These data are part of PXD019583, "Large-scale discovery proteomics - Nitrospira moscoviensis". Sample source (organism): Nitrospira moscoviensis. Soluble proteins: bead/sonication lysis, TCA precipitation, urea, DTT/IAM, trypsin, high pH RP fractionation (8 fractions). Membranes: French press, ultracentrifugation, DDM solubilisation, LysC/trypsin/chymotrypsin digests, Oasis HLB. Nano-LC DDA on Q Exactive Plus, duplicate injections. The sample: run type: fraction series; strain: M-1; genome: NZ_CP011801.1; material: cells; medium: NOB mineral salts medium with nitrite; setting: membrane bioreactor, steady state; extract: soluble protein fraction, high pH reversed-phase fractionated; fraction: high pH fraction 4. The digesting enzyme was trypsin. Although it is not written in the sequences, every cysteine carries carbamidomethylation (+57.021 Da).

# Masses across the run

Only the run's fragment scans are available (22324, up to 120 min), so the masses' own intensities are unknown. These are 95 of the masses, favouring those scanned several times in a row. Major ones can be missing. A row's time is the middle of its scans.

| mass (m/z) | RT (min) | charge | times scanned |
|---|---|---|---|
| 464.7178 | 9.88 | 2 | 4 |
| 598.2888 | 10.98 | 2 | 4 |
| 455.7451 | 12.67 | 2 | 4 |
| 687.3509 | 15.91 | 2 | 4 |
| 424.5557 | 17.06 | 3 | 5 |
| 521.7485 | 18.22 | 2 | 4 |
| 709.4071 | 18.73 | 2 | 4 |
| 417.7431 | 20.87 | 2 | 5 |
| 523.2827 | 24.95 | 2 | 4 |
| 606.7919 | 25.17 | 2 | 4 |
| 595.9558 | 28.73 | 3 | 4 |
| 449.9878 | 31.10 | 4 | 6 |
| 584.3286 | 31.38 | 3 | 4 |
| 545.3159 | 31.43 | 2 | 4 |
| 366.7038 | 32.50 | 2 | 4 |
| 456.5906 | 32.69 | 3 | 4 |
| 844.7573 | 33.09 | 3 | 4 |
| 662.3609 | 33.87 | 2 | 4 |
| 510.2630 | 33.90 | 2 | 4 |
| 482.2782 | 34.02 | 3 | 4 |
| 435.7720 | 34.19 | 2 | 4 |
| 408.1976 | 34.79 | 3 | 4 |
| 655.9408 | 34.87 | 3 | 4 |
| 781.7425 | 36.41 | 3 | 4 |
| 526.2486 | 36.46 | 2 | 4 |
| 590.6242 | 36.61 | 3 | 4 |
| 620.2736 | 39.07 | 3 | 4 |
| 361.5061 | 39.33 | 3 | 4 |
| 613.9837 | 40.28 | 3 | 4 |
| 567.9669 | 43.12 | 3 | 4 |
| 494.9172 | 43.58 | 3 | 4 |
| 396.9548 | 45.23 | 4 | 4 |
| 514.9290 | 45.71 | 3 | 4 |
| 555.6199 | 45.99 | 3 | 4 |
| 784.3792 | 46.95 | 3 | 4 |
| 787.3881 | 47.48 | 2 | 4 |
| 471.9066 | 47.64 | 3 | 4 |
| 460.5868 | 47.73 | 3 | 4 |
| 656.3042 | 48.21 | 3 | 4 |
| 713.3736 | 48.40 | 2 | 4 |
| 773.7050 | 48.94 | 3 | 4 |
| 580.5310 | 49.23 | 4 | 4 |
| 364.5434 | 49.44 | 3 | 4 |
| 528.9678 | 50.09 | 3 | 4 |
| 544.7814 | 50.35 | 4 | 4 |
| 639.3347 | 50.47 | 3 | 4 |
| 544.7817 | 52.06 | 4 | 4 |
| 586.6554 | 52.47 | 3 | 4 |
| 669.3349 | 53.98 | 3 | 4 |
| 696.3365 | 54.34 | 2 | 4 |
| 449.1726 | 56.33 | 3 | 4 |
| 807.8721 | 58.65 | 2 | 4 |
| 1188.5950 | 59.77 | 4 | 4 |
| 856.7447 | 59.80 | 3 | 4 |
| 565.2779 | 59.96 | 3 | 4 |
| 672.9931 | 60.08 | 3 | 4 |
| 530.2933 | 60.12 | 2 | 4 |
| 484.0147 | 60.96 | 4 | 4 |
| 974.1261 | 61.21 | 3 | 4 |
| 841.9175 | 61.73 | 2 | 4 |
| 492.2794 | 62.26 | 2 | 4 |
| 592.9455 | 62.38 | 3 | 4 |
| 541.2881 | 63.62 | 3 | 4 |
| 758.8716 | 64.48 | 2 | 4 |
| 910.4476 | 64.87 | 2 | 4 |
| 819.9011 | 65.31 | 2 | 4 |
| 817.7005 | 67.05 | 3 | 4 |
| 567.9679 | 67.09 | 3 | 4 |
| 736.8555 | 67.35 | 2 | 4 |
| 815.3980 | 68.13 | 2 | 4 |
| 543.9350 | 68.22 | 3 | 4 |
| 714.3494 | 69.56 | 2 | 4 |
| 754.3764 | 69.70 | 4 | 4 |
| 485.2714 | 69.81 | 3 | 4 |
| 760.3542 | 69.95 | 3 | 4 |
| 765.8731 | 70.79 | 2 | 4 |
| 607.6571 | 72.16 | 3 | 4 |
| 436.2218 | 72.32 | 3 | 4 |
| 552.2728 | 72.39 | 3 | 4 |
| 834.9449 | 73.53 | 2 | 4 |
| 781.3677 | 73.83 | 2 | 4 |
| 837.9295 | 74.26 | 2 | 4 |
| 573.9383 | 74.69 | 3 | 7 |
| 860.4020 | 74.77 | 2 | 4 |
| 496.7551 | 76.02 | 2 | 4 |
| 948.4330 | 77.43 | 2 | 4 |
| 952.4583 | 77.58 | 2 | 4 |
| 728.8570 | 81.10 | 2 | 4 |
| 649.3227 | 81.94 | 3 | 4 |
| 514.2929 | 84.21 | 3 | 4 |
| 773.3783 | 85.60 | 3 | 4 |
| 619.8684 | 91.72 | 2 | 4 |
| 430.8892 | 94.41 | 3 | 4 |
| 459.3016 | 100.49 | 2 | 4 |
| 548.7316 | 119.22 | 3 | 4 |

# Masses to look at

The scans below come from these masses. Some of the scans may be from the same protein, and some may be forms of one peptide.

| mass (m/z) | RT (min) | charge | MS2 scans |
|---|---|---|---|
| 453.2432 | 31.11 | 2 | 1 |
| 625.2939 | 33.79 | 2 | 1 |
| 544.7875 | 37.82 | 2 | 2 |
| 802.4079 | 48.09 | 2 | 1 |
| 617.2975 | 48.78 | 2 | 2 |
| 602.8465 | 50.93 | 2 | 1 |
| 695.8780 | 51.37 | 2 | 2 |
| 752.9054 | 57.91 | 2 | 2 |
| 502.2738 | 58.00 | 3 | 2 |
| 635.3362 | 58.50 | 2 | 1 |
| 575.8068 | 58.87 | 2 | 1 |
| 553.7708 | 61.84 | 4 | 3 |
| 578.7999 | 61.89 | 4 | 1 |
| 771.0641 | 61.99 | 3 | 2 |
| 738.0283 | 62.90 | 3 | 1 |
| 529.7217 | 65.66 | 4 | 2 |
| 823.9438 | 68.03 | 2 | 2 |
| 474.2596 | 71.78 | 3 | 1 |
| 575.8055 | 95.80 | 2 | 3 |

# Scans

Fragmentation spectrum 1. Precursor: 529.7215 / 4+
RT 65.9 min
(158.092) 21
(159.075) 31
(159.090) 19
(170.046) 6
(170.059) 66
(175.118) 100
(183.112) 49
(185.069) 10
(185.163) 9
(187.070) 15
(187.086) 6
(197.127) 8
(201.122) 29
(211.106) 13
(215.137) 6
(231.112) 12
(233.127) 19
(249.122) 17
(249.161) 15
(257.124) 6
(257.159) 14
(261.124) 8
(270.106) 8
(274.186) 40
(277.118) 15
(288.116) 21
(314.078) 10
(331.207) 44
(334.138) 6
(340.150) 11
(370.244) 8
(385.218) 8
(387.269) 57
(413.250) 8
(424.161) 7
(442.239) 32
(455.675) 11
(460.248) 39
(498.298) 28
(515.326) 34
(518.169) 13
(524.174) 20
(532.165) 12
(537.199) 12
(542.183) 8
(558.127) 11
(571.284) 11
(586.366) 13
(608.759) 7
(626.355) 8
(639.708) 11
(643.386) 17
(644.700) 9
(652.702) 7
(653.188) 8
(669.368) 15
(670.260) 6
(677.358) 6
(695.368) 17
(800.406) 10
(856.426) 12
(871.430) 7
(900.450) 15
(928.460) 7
Peak identities: none
Possible peptides: unidentified

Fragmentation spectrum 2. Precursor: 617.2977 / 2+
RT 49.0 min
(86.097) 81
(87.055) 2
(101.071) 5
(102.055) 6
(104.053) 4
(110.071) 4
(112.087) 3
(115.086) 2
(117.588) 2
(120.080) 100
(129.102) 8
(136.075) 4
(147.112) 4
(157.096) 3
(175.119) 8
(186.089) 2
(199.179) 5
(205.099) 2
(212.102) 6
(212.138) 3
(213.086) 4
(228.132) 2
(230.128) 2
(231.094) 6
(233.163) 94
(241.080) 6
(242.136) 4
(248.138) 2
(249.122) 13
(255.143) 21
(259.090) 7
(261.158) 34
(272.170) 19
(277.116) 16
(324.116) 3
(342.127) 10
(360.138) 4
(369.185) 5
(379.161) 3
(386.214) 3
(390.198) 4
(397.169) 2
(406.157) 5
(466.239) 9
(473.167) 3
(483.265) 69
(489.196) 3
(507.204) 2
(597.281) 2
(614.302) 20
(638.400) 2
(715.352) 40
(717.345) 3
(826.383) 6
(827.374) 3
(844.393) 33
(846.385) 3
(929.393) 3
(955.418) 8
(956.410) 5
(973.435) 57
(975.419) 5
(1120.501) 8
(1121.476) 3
Peak identities: L/I immonium (86.097) | N immonium (87.055) | E immonium (102.055) | M immonium (104.053) | R-NH3 immonium (112.087) | F immonium (120.080) | y1 (175.119) | int PN (212.102) | int ET-H2O (213.086) | int ET (231.094) | a2 (233.163) | int EE-H2O (241.080) | int FE-CO (249.122) | y2-NH3 (255.143) | int EE (259.090) | b2 (261.158) | y2 (272.170) | int FE (277.116) | int EET-H2O (342.127) | int EET (360.138) | y3-NH3 (369.185) | y3 (386.214) | b3 (390.198) | int FEE (406.157) | y4-NH3 (466.239) | y4 (483.265) | int FEET (507.204) | y5-NH3 (597.281) | y5 (614.302) | y6 (715.352) | y7-H2O (826.383) | y7-NH3 (827.374) | y7 (844.393) | y8-H2O (955.418) | y8-NH3 (956.410) | y8 (973.435) | y9 (1120.501)
Possible peptides:
#1 LFEETMPNPR (very strong)

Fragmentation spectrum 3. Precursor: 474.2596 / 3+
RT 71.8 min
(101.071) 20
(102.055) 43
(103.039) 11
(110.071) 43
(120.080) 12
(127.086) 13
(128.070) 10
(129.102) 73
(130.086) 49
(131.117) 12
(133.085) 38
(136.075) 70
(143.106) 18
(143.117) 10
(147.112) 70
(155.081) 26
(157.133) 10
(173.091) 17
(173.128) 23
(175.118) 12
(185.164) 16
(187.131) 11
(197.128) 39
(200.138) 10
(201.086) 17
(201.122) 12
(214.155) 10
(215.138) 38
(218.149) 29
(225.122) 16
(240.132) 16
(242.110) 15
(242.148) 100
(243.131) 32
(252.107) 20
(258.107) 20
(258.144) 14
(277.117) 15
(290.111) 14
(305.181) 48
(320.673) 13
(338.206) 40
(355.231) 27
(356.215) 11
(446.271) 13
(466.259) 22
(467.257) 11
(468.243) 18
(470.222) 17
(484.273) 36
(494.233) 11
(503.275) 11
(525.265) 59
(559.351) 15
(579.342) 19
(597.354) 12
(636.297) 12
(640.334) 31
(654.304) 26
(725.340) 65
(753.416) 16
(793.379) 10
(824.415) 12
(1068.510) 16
Peak identities: Q immonium (101.071) | a1 (102.055) | y1-H2O (129.102) | y1-NH3 (130.086) | Y immonium (136.075) | y1 (147.112) | int AE-CO (173.091) | y2-H2O (200.138) | int AE (201.086) | y2-NH3 (201.122) | int LQ-CO (214.155) | a2 (215.138) | y2 (218.149) | b2-H2O (225.122) | int LQ (242.148) | b2 (243.131) | int AEG (258.107) | y3 (305.181) | b3-H2O (338.206) | int ILQ (355.231) | b3 (356.215) | b4-H2O (466.259) | y4 (468.243) | b4 (484.273) | y5 (525.265) | b5-H2O (579.342) | b5 (597.354) | y6-H2O (636.297) | y6 (654.304) | y7 (725.340) | y8 (824.415)
Possible peptides:
#1 EILQLVAEGYSAK (very strong)

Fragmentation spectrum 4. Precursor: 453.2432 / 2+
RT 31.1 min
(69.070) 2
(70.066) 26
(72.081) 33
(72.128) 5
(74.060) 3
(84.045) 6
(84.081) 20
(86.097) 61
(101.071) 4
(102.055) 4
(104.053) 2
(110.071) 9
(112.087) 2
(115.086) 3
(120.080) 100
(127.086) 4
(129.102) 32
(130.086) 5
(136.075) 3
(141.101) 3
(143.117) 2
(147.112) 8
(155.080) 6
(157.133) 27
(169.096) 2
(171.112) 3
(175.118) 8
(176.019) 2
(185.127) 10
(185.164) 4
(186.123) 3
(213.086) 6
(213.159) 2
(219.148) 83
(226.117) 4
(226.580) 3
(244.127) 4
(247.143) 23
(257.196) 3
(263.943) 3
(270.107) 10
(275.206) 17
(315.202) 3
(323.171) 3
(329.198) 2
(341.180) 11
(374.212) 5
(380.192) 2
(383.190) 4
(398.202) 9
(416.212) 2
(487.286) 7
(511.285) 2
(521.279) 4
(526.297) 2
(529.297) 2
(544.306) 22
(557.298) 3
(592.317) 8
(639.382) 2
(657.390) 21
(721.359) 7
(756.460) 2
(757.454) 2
Peak identities: E-H2O immonium (84.045) | L/I immonium (86.097) | Q immonium (101.071) | E immonium (102.055) | R-NH3 immonium (112.087) | F immonium (120.080) | a2 (157.133) | y1 (175.118) | b2 (185.127) | y3 (374.212) | y4 (521.279) | y5 (592.317) | y6 (721.359)
Possible peptides:
#1 ALEAFAQR (very strong)

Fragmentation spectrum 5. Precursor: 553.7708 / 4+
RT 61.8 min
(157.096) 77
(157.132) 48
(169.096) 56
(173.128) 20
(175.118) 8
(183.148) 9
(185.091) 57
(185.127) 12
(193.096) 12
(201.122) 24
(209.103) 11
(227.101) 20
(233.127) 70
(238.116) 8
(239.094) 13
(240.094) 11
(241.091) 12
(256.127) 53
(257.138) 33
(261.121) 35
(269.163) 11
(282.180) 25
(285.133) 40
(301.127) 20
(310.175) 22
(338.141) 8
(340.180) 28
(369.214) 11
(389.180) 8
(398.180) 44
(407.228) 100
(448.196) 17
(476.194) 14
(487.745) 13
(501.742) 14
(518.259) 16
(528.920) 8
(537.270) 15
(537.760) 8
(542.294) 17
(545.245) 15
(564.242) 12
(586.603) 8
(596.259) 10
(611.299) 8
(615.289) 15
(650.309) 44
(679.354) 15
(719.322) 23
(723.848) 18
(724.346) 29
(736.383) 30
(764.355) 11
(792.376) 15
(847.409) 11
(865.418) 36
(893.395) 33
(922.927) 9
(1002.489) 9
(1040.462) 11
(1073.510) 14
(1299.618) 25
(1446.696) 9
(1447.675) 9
Peak identities: a2 (157.096) | int AL-CO (157.132) | int PA (169.096) | int SL-CO (173.128) | b2 (185.091) | int AL (185.127) | int SL (201.122) | int AH (209.103) | int PE (227.101) | int PY-CO (233.127) | b3-H2O (238.116) | b3 (256.127) | int HF-CO (257.138) | int PY (261.121) | int PAL (282.180) | int HF (285.133) | int YH (301.127) | y2 (310.175) | b4 (369.214) | int PYH (398.180) | y3 (407.228) | int YHF (448.196) | y8^2 (501.742) | y4-H2O (518.259) | y9^2 (537.270) | int PALPY (542.294) | int PYHF (545.245) | int PEAHE (564.242) | y15^3 (615.289) | y11^2 (650.309) | int PALPYH (679.354) | y12^2 (723.848) | y12^2 13C (724.346) | y6 (736.383) | y13^2 (792.376) | y7-H2O (847.409) | y7 (865.418) | y8 (1002.489) | y9 (1073.510) | y11 (1299.618) | y12 (1446.696)
Possible peptides:
#1 SPALPYHFPEAHESLEPYK (very strong)

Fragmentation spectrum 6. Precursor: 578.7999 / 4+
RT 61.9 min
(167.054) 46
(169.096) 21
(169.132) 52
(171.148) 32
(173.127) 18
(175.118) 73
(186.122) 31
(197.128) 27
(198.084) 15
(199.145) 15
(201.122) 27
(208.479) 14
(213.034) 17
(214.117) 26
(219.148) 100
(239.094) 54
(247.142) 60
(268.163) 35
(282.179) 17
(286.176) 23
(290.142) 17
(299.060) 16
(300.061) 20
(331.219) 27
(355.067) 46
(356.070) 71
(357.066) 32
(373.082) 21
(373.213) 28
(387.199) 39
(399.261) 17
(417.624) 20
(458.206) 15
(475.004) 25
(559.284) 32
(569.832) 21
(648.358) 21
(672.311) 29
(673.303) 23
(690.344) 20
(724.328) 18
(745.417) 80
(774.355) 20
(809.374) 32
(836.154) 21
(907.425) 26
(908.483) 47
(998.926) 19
Peak identities: a2 (171.148) | y1 (175.118) | b2 (199.145) | b3-H2O (268.163) | b3 (286.176) | y2 (331.219) | b4 (399.261) | y10^2 (559.284) | y12-NH3^2 (672.311) | y15^2 (809.374) | y17^2 (907.425)
Possible peptides:
#1 VVSLVPVAADQDGETVDVADRR selected as M+1 (strong)

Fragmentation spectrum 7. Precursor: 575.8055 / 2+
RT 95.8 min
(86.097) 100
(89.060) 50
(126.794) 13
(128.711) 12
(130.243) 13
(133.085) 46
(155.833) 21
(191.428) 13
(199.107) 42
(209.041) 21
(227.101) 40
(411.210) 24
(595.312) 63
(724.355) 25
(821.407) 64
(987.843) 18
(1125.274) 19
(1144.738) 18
Peak identities: L/I immonium (86.097) | y6 (724.355)
Possible peptides:
#1 LVVDLSADYR (weak)

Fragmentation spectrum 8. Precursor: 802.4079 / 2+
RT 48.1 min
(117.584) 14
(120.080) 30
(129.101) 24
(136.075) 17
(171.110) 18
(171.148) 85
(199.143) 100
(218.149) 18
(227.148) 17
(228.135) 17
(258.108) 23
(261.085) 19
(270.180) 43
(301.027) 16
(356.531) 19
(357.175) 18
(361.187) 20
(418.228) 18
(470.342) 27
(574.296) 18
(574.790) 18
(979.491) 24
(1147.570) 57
Peak identities: F immonium (120.080) | y1-H2O (129.101) | int VA (171.110) | a2 (171.148) | b2 (199.143) | y2 (218.149) | int GVA (228.135) | int AAD (258.108) | b3 (270.180) | int VAAD (357.175) | y4 (418.228) | y12 (1147.570)
Possible peptides:
#1 VVAADPASGNFGVAEAK selected as M+1 (strong)

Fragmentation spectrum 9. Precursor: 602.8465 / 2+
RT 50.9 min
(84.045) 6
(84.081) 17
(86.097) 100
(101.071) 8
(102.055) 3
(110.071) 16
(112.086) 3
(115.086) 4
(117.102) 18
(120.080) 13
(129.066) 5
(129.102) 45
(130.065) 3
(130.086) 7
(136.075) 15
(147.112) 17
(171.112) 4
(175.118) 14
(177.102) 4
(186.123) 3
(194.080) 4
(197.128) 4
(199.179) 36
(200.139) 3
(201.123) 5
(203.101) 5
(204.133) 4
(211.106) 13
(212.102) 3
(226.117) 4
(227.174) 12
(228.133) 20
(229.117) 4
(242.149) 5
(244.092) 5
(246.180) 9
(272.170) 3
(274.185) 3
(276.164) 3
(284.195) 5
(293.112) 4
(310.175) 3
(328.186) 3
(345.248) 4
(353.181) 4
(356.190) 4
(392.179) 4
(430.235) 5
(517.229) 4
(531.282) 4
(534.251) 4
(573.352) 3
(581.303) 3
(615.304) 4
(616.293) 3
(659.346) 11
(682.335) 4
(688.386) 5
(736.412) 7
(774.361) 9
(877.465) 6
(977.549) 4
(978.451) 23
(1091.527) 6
Peak identities: E-H2O immonium (84.045) | K-NH3 immonium (84.081) | L/I immonium (86.097) | Q immonium (101.071) | E immonium (102.055) | y1-H2O (129.102) | y1-NH3 (130.086) | Y immonium (136.075) | y1 (147.112) | a2 (200.139) | b2-NH3 (211.106) | b2 (228.133) | y2 (246.180) | int EVV-H2O (310.175) | int EVV (328.186) | y3 (345.248) | b3 (356.190) | int YEV (392.179) | int QLYE (534.251) | y5 (573.352) | b5-NH3 (615.304) | y6 (736.412) | y8 (977.549)
Possible peptides:
#1 VQQLYEVVVK (very strong)
Looks chimeric with: ILGFDQTARPS, charge 2, m/z 602.81; its peaks: y2 (203.101) | b2 (227.174) | b3 (284.195) | y4 (430.235) | y5 (531.282) | y6 (659.346) | y9 (978.451)

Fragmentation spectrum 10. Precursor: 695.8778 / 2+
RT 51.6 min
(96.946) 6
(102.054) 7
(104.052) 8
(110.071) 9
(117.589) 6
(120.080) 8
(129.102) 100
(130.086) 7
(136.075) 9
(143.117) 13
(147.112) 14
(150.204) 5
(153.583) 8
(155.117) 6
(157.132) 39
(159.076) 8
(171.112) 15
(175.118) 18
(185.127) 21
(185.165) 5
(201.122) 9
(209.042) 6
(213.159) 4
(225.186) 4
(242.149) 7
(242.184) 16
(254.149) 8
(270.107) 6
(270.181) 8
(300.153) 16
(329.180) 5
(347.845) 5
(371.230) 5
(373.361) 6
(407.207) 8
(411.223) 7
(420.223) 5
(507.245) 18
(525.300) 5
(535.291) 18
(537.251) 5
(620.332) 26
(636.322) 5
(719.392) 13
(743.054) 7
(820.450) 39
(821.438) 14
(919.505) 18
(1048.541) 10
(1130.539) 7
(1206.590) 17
Peak identities: E immonium (102.054) | a2 (157.132) | y1 (175.118) | b2 (185.127) | b3 (242.149) | y4 (420.223) | y5 (507.245) | y6 (620.332) | y7 (719.392) | y8 (820.450) | y9 (919.505) | y10 (1048.541)
Possible peptides:
#1 ALGTEVTVLSTSGR (very strong)

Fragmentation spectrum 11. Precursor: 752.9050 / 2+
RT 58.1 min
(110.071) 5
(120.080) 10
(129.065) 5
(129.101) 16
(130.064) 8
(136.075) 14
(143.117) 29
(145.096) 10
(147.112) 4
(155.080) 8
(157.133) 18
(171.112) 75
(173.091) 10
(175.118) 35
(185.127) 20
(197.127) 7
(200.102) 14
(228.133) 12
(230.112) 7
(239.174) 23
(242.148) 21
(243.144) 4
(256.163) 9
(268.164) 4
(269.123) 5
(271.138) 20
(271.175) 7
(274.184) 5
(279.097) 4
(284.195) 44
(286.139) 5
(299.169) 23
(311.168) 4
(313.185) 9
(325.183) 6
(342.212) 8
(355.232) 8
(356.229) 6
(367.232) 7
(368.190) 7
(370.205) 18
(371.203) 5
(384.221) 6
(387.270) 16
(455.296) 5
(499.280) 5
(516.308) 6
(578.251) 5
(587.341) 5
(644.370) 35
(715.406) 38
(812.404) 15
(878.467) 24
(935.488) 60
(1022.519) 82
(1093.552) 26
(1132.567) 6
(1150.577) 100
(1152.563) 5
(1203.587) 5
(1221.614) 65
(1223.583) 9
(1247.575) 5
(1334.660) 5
Peak identities: int AG (129.065) | Y immonium (136.075) | a2 (143.117) | int AI-CO (157.133) | b2 (171.112) | y1 (175.118) | int AI (185.127) | int AGA (200.102) | int IAG (242.148) | int AIA (256.163) | y2 (274.184) | b3 (284.195) | int AIAG (313.185) | b4 (355.232) | y3 (387.270) | y4-NH3 (499.280) | y4 (516.308) | y5 (587.341) | y6 (644.370) | y7 (715.406) | y8 (878.467) | y9 (935.488) | y10 (1022.519) | y11 (1093.552) | y12-H2O (1132.567) | y12 (1150.577) | y13 (1221.614)
Possible peptides:
#1 VAIAGASGYAGAELVR (very strong)

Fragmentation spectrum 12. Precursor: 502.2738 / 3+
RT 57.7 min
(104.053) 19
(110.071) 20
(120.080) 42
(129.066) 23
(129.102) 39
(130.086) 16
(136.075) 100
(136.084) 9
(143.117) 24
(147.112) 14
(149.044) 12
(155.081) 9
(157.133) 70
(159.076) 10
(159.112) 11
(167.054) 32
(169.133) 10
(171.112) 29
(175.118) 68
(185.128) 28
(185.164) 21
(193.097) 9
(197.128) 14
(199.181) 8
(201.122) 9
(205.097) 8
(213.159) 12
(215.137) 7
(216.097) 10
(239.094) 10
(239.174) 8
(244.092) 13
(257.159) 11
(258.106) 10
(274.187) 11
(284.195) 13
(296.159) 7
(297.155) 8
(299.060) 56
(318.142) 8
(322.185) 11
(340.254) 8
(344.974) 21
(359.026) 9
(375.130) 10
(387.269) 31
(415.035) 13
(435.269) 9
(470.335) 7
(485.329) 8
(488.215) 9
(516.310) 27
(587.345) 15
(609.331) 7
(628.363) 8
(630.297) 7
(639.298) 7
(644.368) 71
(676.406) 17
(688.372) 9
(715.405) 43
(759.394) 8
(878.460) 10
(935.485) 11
Same neutral mass as scan 11, at another charge and at about the same time. The peaks in common include scan 11's y2, y3, y4, y5, y6, y7, y8 and y9.
Peak identities: Y immonium (136.075) | a2 (143.117) | b2 (171.112) | y1 (175.118) | int GAS (216.097) | y2-NH3 (257.159) | int GAE (258.106) | y2 (274.187) | b3 (284.195) | y3 (387.269) | y4 (516.310) | y5 (587.345) | b8-H2O (609.331) | y6 (644.368) | y7 (715.405) | y8 (878.460) | y9 (935.485)
Possible peptides:
#1 VAIAGASGYAGAELVR (very strong)

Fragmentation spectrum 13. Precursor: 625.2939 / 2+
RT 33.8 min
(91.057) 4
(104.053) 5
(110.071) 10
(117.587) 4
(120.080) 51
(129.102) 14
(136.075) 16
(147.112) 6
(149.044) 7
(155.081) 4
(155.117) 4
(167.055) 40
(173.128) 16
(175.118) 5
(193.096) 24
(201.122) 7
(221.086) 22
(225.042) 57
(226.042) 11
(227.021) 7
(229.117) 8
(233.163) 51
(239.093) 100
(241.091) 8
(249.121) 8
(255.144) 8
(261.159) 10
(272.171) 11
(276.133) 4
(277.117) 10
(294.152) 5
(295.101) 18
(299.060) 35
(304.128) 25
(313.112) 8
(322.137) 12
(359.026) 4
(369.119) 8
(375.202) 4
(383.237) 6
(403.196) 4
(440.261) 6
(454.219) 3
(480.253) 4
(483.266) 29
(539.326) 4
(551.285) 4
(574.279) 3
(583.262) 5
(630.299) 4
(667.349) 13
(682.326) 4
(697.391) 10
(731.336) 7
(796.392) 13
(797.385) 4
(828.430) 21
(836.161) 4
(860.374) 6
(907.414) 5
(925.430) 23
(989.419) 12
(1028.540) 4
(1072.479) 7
Relative to scan 2, the neutral mass is about 15.99 Da heavier. Recurring here: scan 2's b2, y1, y2 and y4. Moved by the same mass: that scan's y5 to 630.299, y6 to 731.336, y8 to 989.419.
Peak identities: M immonium (104.053) | F immonium (120.080) | y1 (175.118) | a2 (233.163) | y2-NH3 (255.144) | b2 (261.159) | y2 (272.171) | y4 (483.266) | y5 (630.299) | y6-CH4SO (667.349) | y6 (731.336) | y7-CH4SO (796.392) | y8-CH4SO (925.430) | y8 (989.419)
Possible peptides:
#1 LFEETM[Oxidation]PNPR (very strong)
Looks chimeric with: GYTVMASVGHVK, charge 2, m/z 624.82; its peaks: y1 (147.112) | b3 (322.137) | y3 (383.237) | y4 (440.261) | y5 (539.326) | y7 (697.391) | y8 (828.430)

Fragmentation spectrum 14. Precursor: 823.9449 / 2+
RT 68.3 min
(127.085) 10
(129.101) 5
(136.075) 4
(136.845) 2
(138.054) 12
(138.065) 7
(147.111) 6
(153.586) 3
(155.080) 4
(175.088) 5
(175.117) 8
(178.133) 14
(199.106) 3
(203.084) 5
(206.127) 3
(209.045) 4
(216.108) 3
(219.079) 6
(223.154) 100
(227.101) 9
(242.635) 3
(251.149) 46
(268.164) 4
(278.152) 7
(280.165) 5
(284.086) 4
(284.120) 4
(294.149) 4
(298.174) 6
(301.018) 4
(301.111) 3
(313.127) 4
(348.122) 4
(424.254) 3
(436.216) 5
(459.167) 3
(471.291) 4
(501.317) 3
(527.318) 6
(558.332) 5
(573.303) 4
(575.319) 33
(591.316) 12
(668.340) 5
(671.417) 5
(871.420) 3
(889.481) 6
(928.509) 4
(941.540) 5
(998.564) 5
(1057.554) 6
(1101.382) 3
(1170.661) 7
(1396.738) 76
Peak identities: y1 (175.117) | int PE-CO (199.106) | a2 (223.154) | int PE (227.101) | b2 (251.149) | y5 (501.317) | y6 (558.332) | y7 (671.417) | y9 (928.509) | y10 (1057.554) | y11 (1170.661) | y13 (1396.738)
Possible peptides:
#1 HIPEIEQELGIVGGR (very strong)
Looks chimeric with: AM[Oxidation]EGDQGPLGVPSIMK, charge 2, m/z 823.40; its peaks: y1 (147.111) | b2 (219.079) | y2 (278.152) | b3 (348.122) | y5 (575.319) | y9 (941.540) | y10 (998.564)

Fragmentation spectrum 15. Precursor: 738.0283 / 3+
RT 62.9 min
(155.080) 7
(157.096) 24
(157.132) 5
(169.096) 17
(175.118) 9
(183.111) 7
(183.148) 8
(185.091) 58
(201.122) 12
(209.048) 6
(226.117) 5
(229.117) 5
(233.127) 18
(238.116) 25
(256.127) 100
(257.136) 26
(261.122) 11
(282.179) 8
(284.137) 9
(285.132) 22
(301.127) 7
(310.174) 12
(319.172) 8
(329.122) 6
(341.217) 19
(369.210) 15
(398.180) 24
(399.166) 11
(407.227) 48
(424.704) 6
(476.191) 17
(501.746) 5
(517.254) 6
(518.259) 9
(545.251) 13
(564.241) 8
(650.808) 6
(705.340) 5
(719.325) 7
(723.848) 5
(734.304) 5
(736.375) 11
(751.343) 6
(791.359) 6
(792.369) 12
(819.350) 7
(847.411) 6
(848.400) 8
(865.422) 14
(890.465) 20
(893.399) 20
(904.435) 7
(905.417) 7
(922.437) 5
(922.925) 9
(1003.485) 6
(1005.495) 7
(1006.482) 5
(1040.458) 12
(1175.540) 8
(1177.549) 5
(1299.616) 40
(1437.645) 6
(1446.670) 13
Same neutral mass as scan 5, at another charge. The peaks in common include scan 5's y3, y6, y7, y8^2, y11, y12, y12^2 and y13^2.
Peak identities: a2 (157.096) | int PA (169.096) | int SL-H2O (183.111) | b2 (185.091) | int SL (201.122) | int PY-CO (233.127) | b3-H2O (238.116) | b3 (256.127) | int HF-CO (257.136) | int PY (261.122) | int PAL (282.179) | int HF (285.132) | int YH (301.127) | y2 (310.174) | a4 (341.217) | b4 (369.210) | int PYH (398.180) | y3 (407.227) | y7-NH3^2 (424.704) | y8^2 (501.746) | y4-H2O (518.259) | int PEAHE (564.241) | y12^2 (723.848) | y6 (736.375) | y13^2 (792.369) | y7-H2O (847.411) | y7-NH3 (848.400) | y7 (865.422) | y15^2 (922.437) | y17-H2O^2 (1005.495) | y11 (1299.616) | y12 (1446.670)
Possible peptides:
#1 SPALPYHFPEAHESLEPYK (very strong)

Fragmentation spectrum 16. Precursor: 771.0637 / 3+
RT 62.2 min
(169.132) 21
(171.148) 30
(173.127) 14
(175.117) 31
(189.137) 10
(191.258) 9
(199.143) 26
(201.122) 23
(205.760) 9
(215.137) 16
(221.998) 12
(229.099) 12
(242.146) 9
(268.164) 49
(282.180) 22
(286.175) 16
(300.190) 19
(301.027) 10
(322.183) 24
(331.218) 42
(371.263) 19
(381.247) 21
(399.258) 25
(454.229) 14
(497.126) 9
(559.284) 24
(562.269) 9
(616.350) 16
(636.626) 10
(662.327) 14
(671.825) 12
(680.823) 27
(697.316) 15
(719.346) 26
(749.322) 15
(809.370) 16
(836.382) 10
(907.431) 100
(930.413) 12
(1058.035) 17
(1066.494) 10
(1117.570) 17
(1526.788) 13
Peak identities: a2 (171.148) | int SL-CO (173.127) | y1 (175.117) | b2 (199.143) | int SL (201.122) | int VAA (242.146) | b3-H2O (268.164) | int VSL-H2O (282.180) | b3 (286.175) | int VSL (300.190) | y2 (331.218) | a4 (371.263) | b4-H2O (381.247) | b4 (399.258) | int PVAAD (454.229) | y10^2 (559.284) | y5 (616.350) | y12-H2O^2 (671.825) | y12^2 (680.823) | y15^2 (809.370) | y17^2 (907.431)
Possible peptides:
#1 VVSLVPVAADQDGETVDVADRR (strong)

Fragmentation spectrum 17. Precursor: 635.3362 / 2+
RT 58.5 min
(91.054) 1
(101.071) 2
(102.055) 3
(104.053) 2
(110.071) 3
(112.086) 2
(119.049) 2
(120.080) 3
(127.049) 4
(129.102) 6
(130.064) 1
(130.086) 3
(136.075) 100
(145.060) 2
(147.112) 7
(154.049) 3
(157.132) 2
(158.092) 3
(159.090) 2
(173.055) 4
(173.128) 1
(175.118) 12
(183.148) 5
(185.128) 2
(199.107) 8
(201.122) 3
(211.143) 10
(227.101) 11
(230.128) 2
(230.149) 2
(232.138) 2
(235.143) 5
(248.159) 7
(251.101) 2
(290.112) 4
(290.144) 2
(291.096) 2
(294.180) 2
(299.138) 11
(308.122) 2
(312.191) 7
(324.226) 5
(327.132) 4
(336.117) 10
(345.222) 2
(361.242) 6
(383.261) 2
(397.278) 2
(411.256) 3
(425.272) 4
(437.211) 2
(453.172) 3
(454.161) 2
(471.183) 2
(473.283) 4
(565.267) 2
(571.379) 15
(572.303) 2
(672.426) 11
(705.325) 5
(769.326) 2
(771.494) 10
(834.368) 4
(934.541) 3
Peak identities: y1-H2O (129.102) | y1-NH3 (130.086) | Y immonium (136.075) | a2 (145.060) | y1 (147.112) | b2 (173.055) | int VT-CO (173.128) | int PL-CO (183.148) | int TP (199.107) | int VT (201.122) | int PL (211.143) | y2-H2O (230.149) | y2 (248.159) | int TPL-H2O (294.180) | int YY-CO (299.138) | a3 (308.122) | int TPL (312.191) | int PLI (324.226) | int YY (327.132) | b3 (336.117) | y3 (361.242) | int VTPL (411.256) | int TPLI (425.272) | y5 (571.379) | y6 (672.426) | y7 (771.494)
Possible peptides:
#1 GDYYVTPLITK (very strong)

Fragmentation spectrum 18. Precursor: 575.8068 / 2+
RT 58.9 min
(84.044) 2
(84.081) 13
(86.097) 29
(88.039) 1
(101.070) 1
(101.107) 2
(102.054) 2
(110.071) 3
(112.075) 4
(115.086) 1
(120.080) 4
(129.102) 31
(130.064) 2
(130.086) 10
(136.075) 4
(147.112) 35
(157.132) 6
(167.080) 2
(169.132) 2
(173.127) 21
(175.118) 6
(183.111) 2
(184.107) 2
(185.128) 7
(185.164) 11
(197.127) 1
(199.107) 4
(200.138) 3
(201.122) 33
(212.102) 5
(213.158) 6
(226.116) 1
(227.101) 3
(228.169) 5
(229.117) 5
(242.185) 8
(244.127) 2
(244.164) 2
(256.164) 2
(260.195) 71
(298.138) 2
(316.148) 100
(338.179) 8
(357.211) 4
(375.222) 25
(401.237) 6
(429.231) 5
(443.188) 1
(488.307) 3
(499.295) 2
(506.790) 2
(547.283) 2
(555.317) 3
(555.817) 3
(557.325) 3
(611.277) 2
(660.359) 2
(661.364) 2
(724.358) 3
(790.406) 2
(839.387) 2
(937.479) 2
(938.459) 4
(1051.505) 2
Peak identities: L/I immonium (86.097) | D immonium (88.039) | Y immonium (136.075) | y1 (175.118) | a2 (185.164) | b2 (213.158) | y2 (338.179) | y5 (611.277) | y6 (724.358) | y7 (839.387) | y8 (938.459)
Possible peptides:
#1 LVVDLSADYR (strong)

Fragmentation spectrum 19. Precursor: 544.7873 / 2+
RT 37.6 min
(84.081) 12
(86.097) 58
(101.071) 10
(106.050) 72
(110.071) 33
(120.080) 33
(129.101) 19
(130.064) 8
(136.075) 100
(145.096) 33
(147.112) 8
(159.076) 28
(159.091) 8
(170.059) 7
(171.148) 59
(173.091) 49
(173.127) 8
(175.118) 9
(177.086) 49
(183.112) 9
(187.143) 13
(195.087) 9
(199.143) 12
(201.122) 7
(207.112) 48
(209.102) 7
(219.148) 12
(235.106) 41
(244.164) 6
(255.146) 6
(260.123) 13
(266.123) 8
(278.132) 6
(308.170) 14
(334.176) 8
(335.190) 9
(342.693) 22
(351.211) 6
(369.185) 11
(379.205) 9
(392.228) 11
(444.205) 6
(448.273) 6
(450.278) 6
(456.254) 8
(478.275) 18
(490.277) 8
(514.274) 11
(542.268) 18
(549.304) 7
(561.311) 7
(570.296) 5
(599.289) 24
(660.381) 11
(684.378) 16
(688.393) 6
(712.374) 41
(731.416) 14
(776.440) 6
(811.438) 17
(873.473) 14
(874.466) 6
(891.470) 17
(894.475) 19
Peak identities: L/I immonium (86.097) | y1 (106.050) | H immonium (110.071) | Y immonium (136.075) | int TA-CO (145.096) | y2-H2O (159.076) | int TA (173.091) | int VT-CO (173.127) | y2 (177.086) | int VT-H2O (183.112) | int HG (195.087) | int VT (201.122) | a2 (207.112) | int AH (209.102) | b2 (235.106) | y3-H2O (260.123) | int AHG (266.123) | y3 (278.132) | int VAH (308.170) | b3 (334.176) | y7^2 (342.693) | int AVAH (379.205) | y5 (490.277) | a5 (514.274) | b5 (542.268) | b6 (599.289) | a7 (684.378) | b7 (712.374) | b8 (811.438) | b9-H2O (894.475)
Possible peptides:
#1 YAVAHGLVTAS (very strong)

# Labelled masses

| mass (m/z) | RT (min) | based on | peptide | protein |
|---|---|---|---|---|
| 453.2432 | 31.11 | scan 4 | ALEAFAQR | Csm6 6H domain-containing protein (A0A0K2GJ71) |
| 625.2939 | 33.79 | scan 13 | LFEETM[Oxidation]PNPR | argC |
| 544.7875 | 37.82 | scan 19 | YAVAHGLVTAS | Response regulator, LuxR family (A0A0K2GIJ7) |
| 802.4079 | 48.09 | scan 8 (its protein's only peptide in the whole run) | VVAADPASGNFGVAEAK selected as M+1 | Uncharacterized protein (A0A0K2GFU8) (rests on one peptide) |
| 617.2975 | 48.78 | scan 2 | LFEETMPNPR | argC |
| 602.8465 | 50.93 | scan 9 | VQQLYEVVVK | Csm6 6H domain-containing protein (A0A0K2GJ71) |
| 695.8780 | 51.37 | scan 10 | ALGTEVTVLSTSGR | adhC |
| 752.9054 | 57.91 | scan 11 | VAIAGASGYAGAELVR | argC |
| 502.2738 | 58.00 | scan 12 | VAIAGASGYAGAELVR | argC |
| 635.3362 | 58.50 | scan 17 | GDYYVTPLITK | Response regulator, LuxR family (A0A0K2GIJ7) |
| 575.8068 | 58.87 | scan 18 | LVVDLSADYR | argC |
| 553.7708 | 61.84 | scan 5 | SPALPYHFPEAHESLEPYK | argC |
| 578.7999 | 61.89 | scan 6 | VVSLVPVAADQDGETVDVADRR selected as M+1 | Csm6 6H domain-containing protein (A0A0K2GJ71) |
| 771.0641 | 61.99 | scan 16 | VVSLVPVAADQDGETVDVADRR | Csm6 6H domain-containing protein (A0A0K2GJ71) |
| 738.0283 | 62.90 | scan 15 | SPALPYHFPEAHESLEPYK | argC |
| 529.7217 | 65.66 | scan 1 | no label | - |
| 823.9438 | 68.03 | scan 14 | HIPEIEQELGIVGGR | argC |
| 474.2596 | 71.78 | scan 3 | EILQLVAEGYSAK | Response regulator, LuxR family (A0A0K2GIJ7) |
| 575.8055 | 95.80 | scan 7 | LVVDLSADYR (uncertain) | argC, if the peptide is right |

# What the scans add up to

- Scans 2, 5, 11, 12, 13, 14, 15 and 18: 5 peptides of N-acetyl-gamma-glutamyl-phosphate reductase (argC, A0A0K2GB54). These scans cover residues 6-21, 96-105, 189-207, 213-227 and 279-288 of its 349 residues. Scan 7 may belong here too.
- Scans 3, 17 and 19: 3 peptides of Response regulator, LuxR family (NITMOv2_4038, A0A0K2GIJ7). These scans cover residues 121-131, 157-169 and 204-214 of its 214 residues.
- Scans 4, 6, 9 and 16: 3 peptides of Csm6 6H domain-containing protein (NITMOv2_4618, A0A0K2GJ71). These scans cover residues 122-143, 294-301 and 392-401 of its 418 residues.